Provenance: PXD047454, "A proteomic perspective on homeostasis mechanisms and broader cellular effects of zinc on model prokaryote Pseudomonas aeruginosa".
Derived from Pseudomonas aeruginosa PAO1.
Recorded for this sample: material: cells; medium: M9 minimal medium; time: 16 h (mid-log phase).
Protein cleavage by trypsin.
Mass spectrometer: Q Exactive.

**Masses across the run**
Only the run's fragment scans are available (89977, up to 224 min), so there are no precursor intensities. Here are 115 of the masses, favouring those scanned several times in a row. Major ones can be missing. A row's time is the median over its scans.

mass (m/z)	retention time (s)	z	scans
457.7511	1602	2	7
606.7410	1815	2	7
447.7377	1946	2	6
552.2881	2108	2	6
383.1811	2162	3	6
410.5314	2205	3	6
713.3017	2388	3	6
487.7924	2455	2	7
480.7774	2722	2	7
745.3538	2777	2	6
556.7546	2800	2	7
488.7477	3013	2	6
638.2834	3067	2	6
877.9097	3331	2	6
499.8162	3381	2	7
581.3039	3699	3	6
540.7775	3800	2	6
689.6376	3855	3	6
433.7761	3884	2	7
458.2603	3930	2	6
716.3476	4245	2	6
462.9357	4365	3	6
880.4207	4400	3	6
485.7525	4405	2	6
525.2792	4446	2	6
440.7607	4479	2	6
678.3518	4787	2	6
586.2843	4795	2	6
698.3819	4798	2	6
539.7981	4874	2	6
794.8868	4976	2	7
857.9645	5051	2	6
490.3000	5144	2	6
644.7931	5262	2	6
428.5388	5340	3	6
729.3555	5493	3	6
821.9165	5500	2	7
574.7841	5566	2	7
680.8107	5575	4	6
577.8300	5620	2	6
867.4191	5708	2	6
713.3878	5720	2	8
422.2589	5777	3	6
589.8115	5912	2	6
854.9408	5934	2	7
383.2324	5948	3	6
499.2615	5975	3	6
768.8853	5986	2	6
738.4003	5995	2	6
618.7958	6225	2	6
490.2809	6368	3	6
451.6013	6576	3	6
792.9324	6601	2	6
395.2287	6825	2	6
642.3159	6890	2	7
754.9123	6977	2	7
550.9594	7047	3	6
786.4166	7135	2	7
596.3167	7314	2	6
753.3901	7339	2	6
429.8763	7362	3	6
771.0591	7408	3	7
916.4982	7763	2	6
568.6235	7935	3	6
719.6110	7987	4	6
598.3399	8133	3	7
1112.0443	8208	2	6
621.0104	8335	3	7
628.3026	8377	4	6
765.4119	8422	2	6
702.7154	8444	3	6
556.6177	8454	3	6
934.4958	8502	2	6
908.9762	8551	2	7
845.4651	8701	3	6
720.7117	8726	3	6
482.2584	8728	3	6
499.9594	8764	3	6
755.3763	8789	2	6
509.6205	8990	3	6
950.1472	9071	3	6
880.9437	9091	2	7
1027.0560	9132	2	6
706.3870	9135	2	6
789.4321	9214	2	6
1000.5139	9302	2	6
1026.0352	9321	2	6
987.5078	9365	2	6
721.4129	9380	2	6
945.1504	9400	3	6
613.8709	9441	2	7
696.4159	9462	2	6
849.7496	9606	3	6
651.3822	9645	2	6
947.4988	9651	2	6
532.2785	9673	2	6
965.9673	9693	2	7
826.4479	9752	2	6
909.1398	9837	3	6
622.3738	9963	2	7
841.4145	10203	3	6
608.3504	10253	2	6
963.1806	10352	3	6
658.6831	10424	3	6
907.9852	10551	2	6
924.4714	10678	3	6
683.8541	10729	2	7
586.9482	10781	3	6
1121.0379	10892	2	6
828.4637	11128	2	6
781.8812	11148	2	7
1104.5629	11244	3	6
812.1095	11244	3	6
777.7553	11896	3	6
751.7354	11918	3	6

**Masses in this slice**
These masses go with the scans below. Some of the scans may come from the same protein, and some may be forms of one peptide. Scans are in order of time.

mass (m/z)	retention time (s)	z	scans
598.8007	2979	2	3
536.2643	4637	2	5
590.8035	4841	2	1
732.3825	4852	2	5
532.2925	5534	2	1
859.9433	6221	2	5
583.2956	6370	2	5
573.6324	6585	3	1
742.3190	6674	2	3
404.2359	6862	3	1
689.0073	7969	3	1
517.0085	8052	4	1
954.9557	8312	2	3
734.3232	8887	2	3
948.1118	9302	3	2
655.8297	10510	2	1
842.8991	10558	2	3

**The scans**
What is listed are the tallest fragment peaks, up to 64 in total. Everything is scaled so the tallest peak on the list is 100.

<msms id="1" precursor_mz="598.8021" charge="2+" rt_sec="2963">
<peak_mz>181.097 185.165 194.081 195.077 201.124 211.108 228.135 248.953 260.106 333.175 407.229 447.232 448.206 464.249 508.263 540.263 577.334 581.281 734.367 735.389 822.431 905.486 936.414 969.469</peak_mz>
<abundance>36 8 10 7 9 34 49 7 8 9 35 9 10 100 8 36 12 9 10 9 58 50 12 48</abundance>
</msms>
Annotation:
407.229,y3 +PYK
464.249,y4 +G
577.334,y5 +I
822.431,y8 +SSA
969.469,y9 +M[+15.9949]
228.135,b2 +VQ
540.263,y10-H2O^2
211.108,b2-NH3
Best hit: VQM[+15.9949]SSAIGPYK
Assignment confidence: confident, 99%
Protein: Glutamate dehydrogenase (gdhA, Q9HVJ7)

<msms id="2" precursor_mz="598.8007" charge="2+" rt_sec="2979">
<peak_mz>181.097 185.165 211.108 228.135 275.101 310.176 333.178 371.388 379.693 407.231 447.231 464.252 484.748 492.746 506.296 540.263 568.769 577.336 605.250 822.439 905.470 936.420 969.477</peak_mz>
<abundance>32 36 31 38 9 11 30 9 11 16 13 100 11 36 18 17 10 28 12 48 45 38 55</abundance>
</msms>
Same precursor as scan 1 and at about the same time. The peaks in common include scan 1's b2, y3, y4, y5, y8 and y9.
Annotation:
310.176,y2 +YK
407.231,y3 +P
464.252,y4 +G
577.336,y5 +I
822.439,y8 +SSA
969.477,y9 +M[+15.9949]
228.135,b2 +VQ
905.470,y9-CH4SO
540.263,y10-H2O^2
211.108,b2-NH3
Best hit: VQM[+15.9949]SSAIGPYK
Assignment confidence: confident, 99%
Protein: Glutamate dehydrogenase (gdhA, Q9HVJ7)

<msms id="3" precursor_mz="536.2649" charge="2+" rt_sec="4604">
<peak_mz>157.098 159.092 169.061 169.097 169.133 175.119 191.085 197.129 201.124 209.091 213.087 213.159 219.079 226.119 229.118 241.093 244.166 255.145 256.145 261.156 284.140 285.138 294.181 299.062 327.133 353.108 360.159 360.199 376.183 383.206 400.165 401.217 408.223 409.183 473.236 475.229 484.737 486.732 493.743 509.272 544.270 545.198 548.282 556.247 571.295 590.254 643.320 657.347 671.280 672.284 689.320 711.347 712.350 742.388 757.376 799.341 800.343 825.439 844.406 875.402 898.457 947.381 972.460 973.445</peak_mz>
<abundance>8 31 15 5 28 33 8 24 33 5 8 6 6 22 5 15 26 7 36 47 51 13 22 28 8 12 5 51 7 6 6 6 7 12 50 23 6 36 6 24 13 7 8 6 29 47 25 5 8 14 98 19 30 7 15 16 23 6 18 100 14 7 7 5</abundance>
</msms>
Annotation:
175.119,y1 +R
360.199,y3 +QG
475.229,y4 +D
590.254,y5 +D
689.320,y6 +V
875.402,y7 +W
972.460,y8 +P
486.732,y8^2
197.129,b2 +VP
383.206,b3 +W
169.133,a2
159.092,W immonium
Best hit: VPWVDDQGR
Assignment confidence: confident, 99%
Protein: Glutamate dehydrogenase (gdhA, Q9HVJ7)
Probable second peptide in the scan: DGVHFDQM[+15.9949]IAPDNK (3+, m/z 534.91): y2 261.156, y3 376.183, b4 409.183, y4 473.236, y5 544.270, b6 671.280, b7 799.341

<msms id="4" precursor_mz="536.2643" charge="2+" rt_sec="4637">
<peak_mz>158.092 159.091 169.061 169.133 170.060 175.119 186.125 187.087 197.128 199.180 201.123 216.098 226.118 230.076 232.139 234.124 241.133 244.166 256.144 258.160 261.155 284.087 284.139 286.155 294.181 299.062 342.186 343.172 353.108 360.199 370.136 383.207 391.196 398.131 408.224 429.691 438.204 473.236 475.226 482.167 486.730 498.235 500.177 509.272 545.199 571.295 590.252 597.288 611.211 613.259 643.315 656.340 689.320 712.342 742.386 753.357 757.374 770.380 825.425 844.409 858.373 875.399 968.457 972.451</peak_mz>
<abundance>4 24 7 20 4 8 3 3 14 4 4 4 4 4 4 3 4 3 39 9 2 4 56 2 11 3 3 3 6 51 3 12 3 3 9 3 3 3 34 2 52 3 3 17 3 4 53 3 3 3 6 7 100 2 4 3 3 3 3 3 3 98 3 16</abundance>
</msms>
Same precursor as scan 3. Recurring here: scan 3's y1, y3, y4, y5, y6, y7, y8 and y8^2.
Annotation:
175.119,y1 +R
232.139,y2 +G
360.199,y3 +Q
475.226,y4 +D
590.252,y5 +D
689.320,y6 +V
875.399,y7 +W
438.204,y7^2
972.451,y8 +P
486.730,y8^2
197.128,b2 +VP
383.207,b3 +W
158.092,y1-NH3
342.186,y3-H2O
343.172,y3-NH3
858.373,y7-NH3
429.691,y7-NH3^2
169.133,a2
256.144,int. PW-CO
258.160,int. WV-CO
284.139,int. PW
286.155,int. WV
498.235,int. PWVD
613.259,int. PWVDD
159.091,W immonium
Best hit: VPWVDDQGR
Assignment confidence: confident, 99%
Protein: Glutamate dehydrogenase (gdhA, Q9HVJ7)

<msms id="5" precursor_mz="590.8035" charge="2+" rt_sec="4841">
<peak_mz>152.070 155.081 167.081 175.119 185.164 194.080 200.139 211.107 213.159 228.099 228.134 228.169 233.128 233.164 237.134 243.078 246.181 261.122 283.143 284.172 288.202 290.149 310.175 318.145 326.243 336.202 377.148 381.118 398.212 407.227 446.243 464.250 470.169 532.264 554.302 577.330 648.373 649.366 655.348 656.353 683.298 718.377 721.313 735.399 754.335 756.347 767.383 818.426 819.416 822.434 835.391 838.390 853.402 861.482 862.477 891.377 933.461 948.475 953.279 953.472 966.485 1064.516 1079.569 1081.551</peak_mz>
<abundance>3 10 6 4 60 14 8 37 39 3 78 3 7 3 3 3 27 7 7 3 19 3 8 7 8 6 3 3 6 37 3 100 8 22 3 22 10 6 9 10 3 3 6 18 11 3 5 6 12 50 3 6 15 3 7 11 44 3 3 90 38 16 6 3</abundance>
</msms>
Compared with scan 2, the neutral mass is about 15.99 Da lighter. The peaks in common include scan 2's b2, y2, y3, y4, y5 and y8. Shifted by that mass: scan 2's y9 to 953.472.
Annotation:
310.175,y2 +YK
407.227,y3 +P
464.250,y4 +G
577.330,y5 +I
648.373,y6 +A
735.399,y7 +S
822.434,y8 +S
953.472,y9 +M
228.134,b2 +VQ
718.377,y7-NH3
532.264,y10-H2O^2
211.107,b2-NH3
200.139,a2
155.081,int. GP
233.128,int. PY-CO
261.122,int. PY
318.145,int. GPY
377.148,int. MSSA
Best hit: VQMSSAIGPYK
Assignment confidence: confident, 99%
Protein: Glutamate dehydrogenase (gdhA, Q9HVJ7)

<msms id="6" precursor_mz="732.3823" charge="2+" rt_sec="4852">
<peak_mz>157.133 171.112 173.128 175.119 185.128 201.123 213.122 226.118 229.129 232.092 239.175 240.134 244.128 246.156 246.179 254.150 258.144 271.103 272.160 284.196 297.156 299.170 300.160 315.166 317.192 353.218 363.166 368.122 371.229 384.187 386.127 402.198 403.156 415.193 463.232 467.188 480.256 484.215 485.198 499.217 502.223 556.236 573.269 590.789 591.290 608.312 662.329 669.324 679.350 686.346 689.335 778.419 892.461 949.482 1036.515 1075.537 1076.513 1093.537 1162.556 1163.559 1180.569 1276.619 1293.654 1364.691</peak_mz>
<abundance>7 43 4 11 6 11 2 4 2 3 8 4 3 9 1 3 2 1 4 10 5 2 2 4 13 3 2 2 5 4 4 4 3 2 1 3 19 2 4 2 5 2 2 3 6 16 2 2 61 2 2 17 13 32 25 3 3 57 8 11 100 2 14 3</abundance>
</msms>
Annotation:
175.119,y1 +R
246.156,y2 +A
317.192,y3 +A
480.256,y4 +Y
608.312,y5 +Q
679.350,y6 +A
778.419,y7 +V
892.461,y8 +N
949.482,y9 +G
1036.515,y10 +S
1093.537,y11 +G
1180.569,y12 +S
590.789,y12^2
1293.654,y13 +I
1364.691,y14 +A
171.112,b2 +VA
284.196,b3 +I
371.229,b4 +S
686.346,b8
229.129,y2-NH3
463.232,y4-NH3
591.290,y5-NH3
662.329,y6-NH3
1076.513,y11-NH3
1162.556,y12-H2O
1276.619,y13-NH3
353.218,b4-H2O
669.324,b8-NH3
157.133,int. AI-CO
173.128,int. IS-CO
185.128,int. AI
201.123,int. IS
232.092,int. SGS
240.134,int. ISG-H2O
254.150,int. AIS-H2O
258.144,int. ISG
272.160,int. AIS
299.170,int. VAQ
363.166,int. AQY
1163.559,y12-H2O 13C
Best hit: VAISGSGNVAQYAAR
Assignment confidence: confident, 99%
Protein: Glutamate dehydrogenase (gdhA, Q9HVJ7)

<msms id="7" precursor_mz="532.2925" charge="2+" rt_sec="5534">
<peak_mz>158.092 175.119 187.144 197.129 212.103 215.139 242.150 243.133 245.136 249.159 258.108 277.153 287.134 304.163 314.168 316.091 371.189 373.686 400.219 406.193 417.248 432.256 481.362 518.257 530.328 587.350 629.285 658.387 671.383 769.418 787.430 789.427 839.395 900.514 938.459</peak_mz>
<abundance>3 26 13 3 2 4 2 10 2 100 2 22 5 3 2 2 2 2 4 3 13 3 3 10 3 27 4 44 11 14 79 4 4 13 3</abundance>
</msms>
Annotation:
175.119,y1 +R
304.163,y2 +E
417.248,y3 +I
530.328,y4 +I
587.350,y5 +G
658.387,y6 +A
787.430,y7 +E
900.514,y8 +L
277.153,b2 +YL
406.193,b3 +E
158.092,y1-NH3
287.134,y2-NH3
400.219,y3-NH3
769.418,y7-H2O
249.159,a2
215.139,int. LE-CO
242.150,int. AGI
243.133,int. LE
258.108,int. EAG
314.168,int. LEA
371.189,int. LEAG
Best hit: YLEAGIIER
Assignment confidence: confident, 99%
Protein: Glutamate dehydrogenase (gdhA, Q9HVJ7)

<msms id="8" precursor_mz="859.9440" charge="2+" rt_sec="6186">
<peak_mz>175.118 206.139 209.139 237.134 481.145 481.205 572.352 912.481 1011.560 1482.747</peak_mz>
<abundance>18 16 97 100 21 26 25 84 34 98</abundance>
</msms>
Annotation:
175.118,y1 +R
572.352,y6
912.481,y10
1011.560,y11 +V
1482.747,y16
237.134,b2 +HV
209.139,a2
Best hit: HVGADLDVPAGDIGVGAR
Assignment confidence: fairly confident, 90%
Protein: Glutamate dehydrogenase (gdhA, Q9HVJ7)

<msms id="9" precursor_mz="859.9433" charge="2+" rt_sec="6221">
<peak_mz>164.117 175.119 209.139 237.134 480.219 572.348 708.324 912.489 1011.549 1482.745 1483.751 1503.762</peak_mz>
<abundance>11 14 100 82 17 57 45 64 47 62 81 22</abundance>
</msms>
Same precursor as scan 8. Recurring here: that scan's b2, y1, y6, y10, y11 and y16.
Annotation:
175.119,y1 +R
572.348,y6
912.489,y10
1011.549,y11 +V
1482.745,y16
237.134,b2 +HV
480.219,b5 +GAD
708.324,b7 +LD
209.139,a2
1483.751,y16 13C
Best hit: HVGADLDVPAGDIGVGAR
Assignment confidence: fairly confident, 90%
Protein: Glutamate dehydrogenase (gdhA, Q9HVJ7)

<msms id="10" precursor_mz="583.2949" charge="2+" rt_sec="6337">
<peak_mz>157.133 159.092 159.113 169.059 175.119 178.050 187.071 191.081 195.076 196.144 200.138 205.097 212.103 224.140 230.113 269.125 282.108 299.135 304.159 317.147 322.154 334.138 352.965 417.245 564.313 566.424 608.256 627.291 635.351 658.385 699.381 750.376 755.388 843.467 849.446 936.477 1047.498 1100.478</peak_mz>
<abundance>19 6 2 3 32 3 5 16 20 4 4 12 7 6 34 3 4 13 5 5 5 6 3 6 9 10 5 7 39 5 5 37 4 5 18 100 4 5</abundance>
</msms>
Annotation:
175.119,y1 +R
304.159,y2 +E
417.245,y3 +L
564.313,y4 +F
635.351,y5 +A
750.376,y6 +D
849.446,y7 +V
936.477,y8 +S
230.113,b2 +TQ
317.147,b3 +S
212.103,b2-H2O
299.135,b3-H2O
187.071,int. DA
334.138,int. DAF
Best hit: TQSVDAFLER
Assignment confidence: confident, 99%
Protein: Glutamate dehydrogenase (gdhA, Q9HVJ7)

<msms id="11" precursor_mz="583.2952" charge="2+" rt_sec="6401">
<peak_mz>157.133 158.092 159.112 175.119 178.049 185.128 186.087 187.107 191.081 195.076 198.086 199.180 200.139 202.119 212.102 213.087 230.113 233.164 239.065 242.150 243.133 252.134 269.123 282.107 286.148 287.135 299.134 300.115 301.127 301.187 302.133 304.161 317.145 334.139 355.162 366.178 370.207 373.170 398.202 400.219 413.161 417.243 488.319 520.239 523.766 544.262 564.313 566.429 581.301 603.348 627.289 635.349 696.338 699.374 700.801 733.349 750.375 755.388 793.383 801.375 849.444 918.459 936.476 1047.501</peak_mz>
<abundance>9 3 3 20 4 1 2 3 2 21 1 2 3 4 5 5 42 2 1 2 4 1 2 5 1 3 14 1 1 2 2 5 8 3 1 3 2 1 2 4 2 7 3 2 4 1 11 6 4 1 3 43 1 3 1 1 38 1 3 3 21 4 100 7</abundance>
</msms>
The same precursor as scan 10. Shared peaks include scan 10's y1, y2, y3, y4, y5, y6, y7 and y8.
Annotation:
175.119,y1 +R
304.161,y2 +E
417.243,y3 +L
564.313,y4 +F
635.349,y5 +A
750.375,y6 +D
849.444,y7 +V
936.476,y8 +S
230.113,b2 +TQ
317.145,b3 +S
158.092,y1-NH3
286.148,y2-H2O
287.135,y2-NH3
400.219,y3-NH3
733.349,y6-NH3
918.459,y8-H2O
1047.501,y9-NH3
523.766,y9-H2O^2
212.102,b2-H2O
213.087,b2-NH3
299.134,b3-H2O
300.115,b3-NH3
398.202,b4-H2O
202.119,a2
159.112,int. SV-CO
187.107,int. SV
243.133,int. LE
302.133,int. SVD
334.139,int. DAF
373.170,int. SVDA
Best hit: TQSVDAFLER
Assignment confidence: confident, 99%
Protein: Glutamate dehydrogenase (gdhA, Q9HVJ7)

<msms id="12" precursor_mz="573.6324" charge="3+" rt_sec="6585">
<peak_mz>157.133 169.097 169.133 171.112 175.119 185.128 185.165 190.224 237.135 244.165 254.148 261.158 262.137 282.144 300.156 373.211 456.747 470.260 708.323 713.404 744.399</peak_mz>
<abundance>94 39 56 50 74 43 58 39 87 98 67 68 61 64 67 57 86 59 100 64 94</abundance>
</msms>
Same neutral mass as scan 9, at another charge, but 6 min later. Recurring here: that scan's b2, b7 and y1.
Annotation:
175.119,y1 +R
744.399,y8
456.747,y10^2 +PA
237.135,b2 +HV
708.323,b7
300.156,int. ADL
Best hit: HVGADLDVPAGDIGVGAR
Assignment confidence: fairly confident, 90%
Protein: Glutamate dehydrogenase (gdhA, Q9HVJ7)

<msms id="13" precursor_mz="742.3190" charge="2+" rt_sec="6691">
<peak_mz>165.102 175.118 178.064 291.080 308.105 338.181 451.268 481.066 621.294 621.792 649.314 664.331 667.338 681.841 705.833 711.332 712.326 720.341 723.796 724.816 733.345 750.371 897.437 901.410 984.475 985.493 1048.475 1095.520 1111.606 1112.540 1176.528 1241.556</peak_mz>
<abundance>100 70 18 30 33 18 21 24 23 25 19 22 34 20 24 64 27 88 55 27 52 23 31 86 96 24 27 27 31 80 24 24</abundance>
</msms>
Annotation:
175.118,y1 +R
338.181,y2 +Y
451.268,y3 +L
667.338,y5 +SE
1048.475,y8 +SFM[+15.9949]
1176.528,y9 +Q
308.105,b2 +FC[+57.0215]
750.371,y6-CH4SO
897.437,y7-CH4SO
984.475,y8-CH4SO
1112.540,y9-CH4SO
Best hit: FC[+57.0215]QSFM[+15.9949]SELYR
Assignment confidence: confident, 98%
Protein: Glutamate dehydrogenase (gdhA, Q9HVJ7)

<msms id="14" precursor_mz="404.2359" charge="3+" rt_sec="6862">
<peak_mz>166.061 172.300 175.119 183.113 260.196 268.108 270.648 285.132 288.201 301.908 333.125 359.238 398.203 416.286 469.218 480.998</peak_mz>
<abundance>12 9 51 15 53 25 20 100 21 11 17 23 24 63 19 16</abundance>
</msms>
Annotation:
260.196,y2 +LK
416.286,y4 +GV
285.132,b2 +FH
469.218,b4 +PS
398.203,int. PSVN
Best hit: FHPSVNLGVLK
Assignment confidence: fairly confident, 90%
Protein: Glutamate dehydrogenase (gdhA, Q9HVJ7)

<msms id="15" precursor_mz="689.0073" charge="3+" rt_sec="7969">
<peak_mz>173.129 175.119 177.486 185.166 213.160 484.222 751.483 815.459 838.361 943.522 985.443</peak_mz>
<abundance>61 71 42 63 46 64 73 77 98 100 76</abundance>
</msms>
Annotation:
175.119,y1 +R
815.459,y7
943.522,y8 +Q
484.222,b4
838.361,b7 +QPE
985.443,b8 +F
185.166,int. VL-CO
213.160,int. VL
Best hit: RDPDQPEFHQAVEEVLR
Assignment confidence: fairly confident, 90%
Protein: Glutamate dehydrogenase (gdhA, Q9HVJ7)

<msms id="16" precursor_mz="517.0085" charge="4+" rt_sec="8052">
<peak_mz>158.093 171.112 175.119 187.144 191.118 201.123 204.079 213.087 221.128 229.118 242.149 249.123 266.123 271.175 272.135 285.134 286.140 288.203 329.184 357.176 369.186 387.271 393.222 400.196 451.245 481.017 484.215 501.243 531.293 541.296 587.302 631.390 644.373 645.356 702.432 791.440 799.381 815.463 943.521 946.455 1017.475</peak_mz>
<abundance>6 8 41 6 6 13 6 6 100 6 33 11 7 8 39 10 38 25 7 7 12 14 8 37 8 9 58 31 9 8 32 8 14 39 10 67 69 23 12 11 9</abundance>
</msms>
The same neutral mass as scan 15, in a different charge state. Recurring here: that scan's b4, y1, y7 and y8.
Annotation:
175.119,y1 +R
288.203,y2 +L
387.271,y3 +V
645.356,y5 +EE
815.463,y7 +AV
943.521,y8 +Q
272.135,b2 +RD
369.186,b3 +P
484.215,b4 +D
158.093,y1-NH3
271.175,y2-NH3
Best hit: RDPDQPEFHQAVEEVLR
Assignment confidence: confident, 99%
Protein: Glutamate dehydrogenase (gdhA, Q9HVJ7)

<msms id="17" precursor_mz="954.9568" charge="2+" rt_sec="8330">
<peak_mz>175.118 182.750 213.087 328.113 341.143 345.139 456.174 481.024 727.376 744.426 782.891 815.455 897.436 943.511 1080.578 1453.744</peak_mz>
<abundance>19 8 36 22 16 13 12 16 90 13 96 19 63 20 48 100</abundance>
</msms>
Compared with scan 15, the neutral mass is about 156.10 Da lighter. Recurring here: that scan's y1, y7 and y8. Moved by the same mass: scan 15's b4 to 328.113 (b3 here).
Annotation:
175.118,y1 +R
744.426,y6
815.455,y7 +A
943.511,y8 +Q
1080.578,y9 +H
1453.744,y12 +PEF
727.376,y12^2
897.436,y15^2 +PDQ
213.087,b2 +DP
328.113,b3 +D
456.174,b4 +Q
782.891,y13-NH3^2
341.143,int. PDQ
Best hit: DPDQPEFHQAVEEVLR
Assignment confidence: confident, 99%
Protein: Glutamate dehydrogenase (gdhA, Q9HVJ7)

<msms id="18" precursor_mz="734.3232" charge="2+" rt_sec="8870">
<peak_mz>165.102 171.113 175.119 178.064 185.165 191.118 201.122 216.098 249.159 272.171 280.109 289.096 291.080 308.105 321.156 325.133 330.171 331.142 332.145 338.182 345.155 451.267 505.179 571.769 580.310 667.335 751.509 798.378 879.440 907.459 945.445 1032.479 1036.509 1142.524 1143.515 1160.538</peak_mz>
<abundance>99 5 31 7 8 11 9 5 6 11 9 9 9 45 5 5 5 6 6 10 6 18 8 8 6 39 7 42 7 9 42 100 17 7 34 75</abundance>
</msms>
Against scan 13, this peptide measures about 15.99 Da lighter. Shared peaks include scan 13's b2, y1, y2, y3 and y5. Shifted by that mass: scan 13's y8 to 1032.479, y9 to 1160.538.
Annotation:
175.119,y1 +R
338.182,y2 +Y
451.267,y3 +L
580.310,y4 +E
667.335,y5 +S
798.378,y6 +M
945.445,y7 +F
1032.479,y8 +S
1160.538,y9 +Q
308.105,b2 +FC[+57.0215]
321.156,y2-NH3
1142.524,y9-H2O
1143.515,y9-NH3
571.769,y9-H2O^2
505.179,b4-H2O
280.109,a2
216.098,int. QS
289.096,int. C[+57.0215]Q
Best hit: FC[+57.0215]QSFMSELYR
Assignment confidence: confident, 99%
Protein: Glutamate dehydrogenase (gdhA, Q9HVJ7)

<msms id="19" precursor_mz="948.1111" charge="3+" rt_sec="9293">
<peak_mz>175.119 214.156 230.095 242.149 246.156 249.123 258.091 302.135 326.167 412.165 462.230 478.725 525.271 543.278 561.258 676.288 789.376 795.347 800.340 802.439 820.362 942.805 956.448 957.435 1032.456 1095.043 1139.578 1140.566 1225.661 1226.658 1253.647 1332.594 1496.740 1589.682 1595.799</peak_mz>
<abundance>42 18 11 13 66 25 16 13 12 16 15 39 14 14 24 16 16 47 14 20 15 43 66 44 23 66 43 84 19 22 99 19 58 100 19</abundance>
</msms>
Annotation:
175.119,y1 +R
246.156,y2 +A
561.258,y5 +AED
676.288,y6 +D
789.376,y7 +L
1032.456,y9 +NE
1332.594,y12 +ATQ
1589.682,y14 +PC[+57.0215]
795.347,y14^2
956.448,b8
478.725,b8^2
1140.566,b10 +IA
1253.647,b11 +L
230.095,int. PC[+57.0215]-CO
258.091,int. PC[+57.0215]
Best hit: RPWGLAC[+57.0215]DIALPC[+57.0215]ATQNELDAEDAR
Assignment confidence: fairly confident, 90%
Protein: Glutamate dehydrogenase (gdhA, Q9HVJ7)
Probable second peptide in the scan: QLTEALYDTTLVNGSVAEHGGLISAER (3+, m/z 948.82): b2 242.149, y4 462.230, b5 543.278, y8 802.439, y11 1139.578, y15 1496.740

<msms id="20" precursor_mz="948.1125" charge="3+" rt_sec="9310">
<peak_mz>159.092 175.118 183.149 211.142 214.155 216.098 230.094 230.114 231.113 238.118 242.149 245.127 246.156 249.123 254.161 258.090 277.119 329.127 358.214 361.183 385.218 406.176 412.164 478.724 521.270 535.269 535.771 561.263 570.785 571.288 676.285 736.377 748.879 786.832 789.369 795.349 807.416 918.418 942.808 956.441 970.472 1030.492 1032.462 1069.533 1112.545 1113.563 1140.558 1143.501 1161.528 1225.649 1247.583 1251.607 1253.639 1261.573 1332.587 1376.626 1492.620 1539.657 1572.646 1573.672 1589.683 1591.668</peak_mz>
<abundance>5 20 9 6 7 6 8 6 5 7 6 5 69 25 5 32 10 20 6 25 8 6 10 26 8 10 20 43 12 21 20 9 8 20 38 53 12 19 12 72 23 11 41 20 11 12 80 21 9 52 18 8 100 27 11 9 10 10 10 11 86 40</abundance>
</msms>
The same precursor as scan 19 and at about the same time. Recurring here: scan 19's y2, y5, y6, y7, y9, y12, y14 and y14^2.
Annotation:
175.118,y1 +R
246.156,y2 +A
361.183,y3 +D
561.263,y5 +AE
676.285,y6 +D
789.369,y7 +L
918.418,y8 +E
1032.462,y9 +N
1261.573,y11 +TQ
1332.587,y12 +A
1492.620,y13 +C[+57.0215]
1589.683,y14 +P
795.349,y14^2
254.161,b2 +RP
956.441,b8
478.724,b8^2
1069.533,b9 +I
535.269,b9^2
1140.558,b10 +A
570.785,b10^2
1253.639,b11 +L
1143.501,y10-NH3
1572.646,y14-NH3
786.832,y14-NH3^2
1225.649,a11
183.149,int. LP-CO
211.142,int. LP
230.094,int. PC[+57.0215]-CO
230.114,int. TQ
242.149,int. GLA
258.090,int. PC[+57.0215]
329.127,int. PC[+57.0215]A
159.092,W immonium
Best hit: RPWGLAC[+57.0215]DIALPC[+57.0215]ATQNELDAEDAR
Assignment confidence: confident, 99%
Protein: Glutamate dehydrogenase (gdhA, Q9HVJ7)

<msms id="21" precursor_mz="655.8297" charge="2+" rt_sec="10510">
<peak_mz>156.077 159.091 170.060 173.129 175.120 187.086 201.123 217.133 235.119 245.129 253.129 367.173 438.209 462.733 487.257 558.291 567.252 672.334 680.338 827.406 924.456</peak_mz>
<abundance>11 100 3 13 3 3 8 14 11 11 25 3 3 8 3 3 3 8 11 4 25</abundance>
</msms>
Annotation:
156.077,y1 +H
253.129,y2 +P
367.173,y3 +N
438.209,y4 +A
567.252,y5 +E
680.338,y6 +L
827.406,y7 +F
924.456,y8 +P
462.733,y8^2
201.123,b2 +SL
235.119,y2-H2O
173.129,a2
217.133,int. PF-CO
245.129,int. PF
487.257,int. PFLE
558.291,int. PFLEA
672.334,int. PFLEAN
159.091,W immonium
Best hit: SLWPFLEANPH
Assignment confidence: confident, 99%
Protein: Glutamate dehydrogenase (gdhA, Q9HVJ7)

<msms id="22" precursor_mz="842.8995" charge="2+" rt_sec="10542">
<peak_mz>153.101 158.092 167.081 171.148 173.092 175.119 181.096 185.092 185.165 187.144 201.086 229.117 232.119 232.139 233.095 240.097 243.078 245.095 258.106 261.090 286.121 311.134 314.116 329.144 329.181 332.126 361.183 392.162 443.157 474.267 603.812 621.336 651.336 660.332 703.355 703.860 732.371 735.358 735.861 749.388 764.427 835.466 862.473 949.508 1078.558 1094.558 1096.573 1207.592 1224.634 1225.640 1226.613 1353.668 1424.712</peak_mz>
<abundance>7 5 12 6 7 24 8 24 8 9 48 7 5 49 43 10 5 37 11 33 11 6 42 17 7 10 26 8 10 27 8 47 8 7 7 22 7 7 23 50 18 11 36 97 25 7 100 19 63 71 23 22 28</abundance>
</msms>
Annotation:
175.119,y1 +R
232.139,y2 +G
361.183,y3 +E
474.267,y4 +L
621.336,y5 +F
749.388,y6 +Q
862.473,y7 +L
949.508,y8 +S
1096.573,y9 +F
1224.634,y10 +Q
1353.668,y11 +E
1424.712,y12 +A
261.090,b2 +EM
332.126,b3 +A
158.092,y1-NH3
732.371,y6-NH3
1078.558,y9-H2O
1207.592,y10-NH3
603.812,y10-H2O^2
703.860,y12-H2O^2
243.078,b2-H2O
314.116,b3-H2O
443.157,b4-H2O
233.095,a2
173.092,int. AE-CO
201.086,int. AE
240.097,int. EQ-H2O
258.106,int. EQ
311.134,int. AEQ-H2O
329.144,int. AEQ
329.181,int. SLQ
1225.640,y10 13C
Best hit: EMAEQFSLQFLEGR
Assignment confidence: confident, 99%
Protein: Glutamate dehydrogenase (gdhA, Q9HVJ7)

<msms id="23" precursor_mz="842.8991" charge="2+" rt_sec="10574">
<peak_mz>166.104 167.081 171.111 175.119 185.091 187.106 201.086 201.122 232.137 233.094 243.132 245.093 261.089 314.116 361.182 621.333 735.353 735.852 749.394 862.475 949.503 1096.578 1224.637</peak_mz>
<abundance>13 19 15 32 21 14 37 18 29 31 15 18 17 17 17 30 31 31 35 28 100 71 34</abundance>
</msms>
The same precursor as scan 22. Recurring here: that scan's y2, y3, y5, y6, y7, y8, y9 and y10.
Annotation:
175.119,y1 +R
232.137,y2 +G
361.182,y3 +E
621.333,y5 +FL
749.394,y6 +Q
862.475,y7 +L
949.503,y8 +S
1096.578,y9 +F
1224.637,y10 +Q
261.089,b2 +EM
314.116,b3-H2O
233.094,a2
201.086,int. AE
201.122,int. SL
243.132,int. LE
Best hit: EMAEQFSLQFLEGR
Assignment confidence: confident, 99%
Protein: Glutamate dehydrogenase (gdhA, Q9HVJ7)

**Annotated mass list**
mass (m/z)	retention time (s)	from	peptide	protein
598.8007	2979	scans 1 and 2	VQM[+15.9949]SSAIGPYK	gdhA
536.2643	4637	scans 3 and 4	VPWVDDQGR	gdhA
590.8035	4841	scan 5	VQMSSAIGPYK	gdhA
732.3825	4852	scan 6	VAISGSGNVAQYAAR	gdhA
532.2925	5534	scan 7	YLEAGIIER	gdhA
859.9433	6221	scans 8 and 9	HVGADLDVPAGDIGVGAR	gdhA
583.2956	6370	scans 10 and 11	TQSVDAFLER	gdhA
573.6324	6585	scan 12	HVGADLDVPAGDIGVGAR	gdhA
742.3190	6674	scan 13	FC[+57.0215]QSFM[+15.9949]SELYR	gdhA
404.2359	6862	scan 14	FHPSVNLGVLK	gdhA
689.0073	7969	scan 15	RDPDQPEFHQAVEEVLR	gdhA
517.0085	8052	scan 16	RDPDQPEFHQAVEEVLR	gdhA
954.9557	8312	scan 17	DPDQPEFHQAVEEVLR	gdhA
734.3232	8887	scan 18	FC[+57.0215]QSFMSELYR	gdhA
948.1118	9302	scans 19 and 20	RPWGLAC[+57.0215]DIALPC[+57.0215]ATQNELDAEDAR	gdhA
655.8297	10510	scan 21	SLWPFLEANPH	gdhA
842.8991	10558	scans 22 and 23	EMAEQFSLQFLEGR	gdhA

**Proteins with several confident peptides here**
- Scans 1, 2, 3, 4, 5, 6, 7, 8, 9, 10, 11, 12, 13, 14, 15, 16, 17, 18, 19, 20, 21, 22 and 23: 13 peptides of Glutamate dehydrogenase (gdhA, Q9HVJ7). These scans cover residues 2-11, 15-51, 63-71, 80-90, 95-105, 144-172, 233-247 and 293-331 of its 445 residues.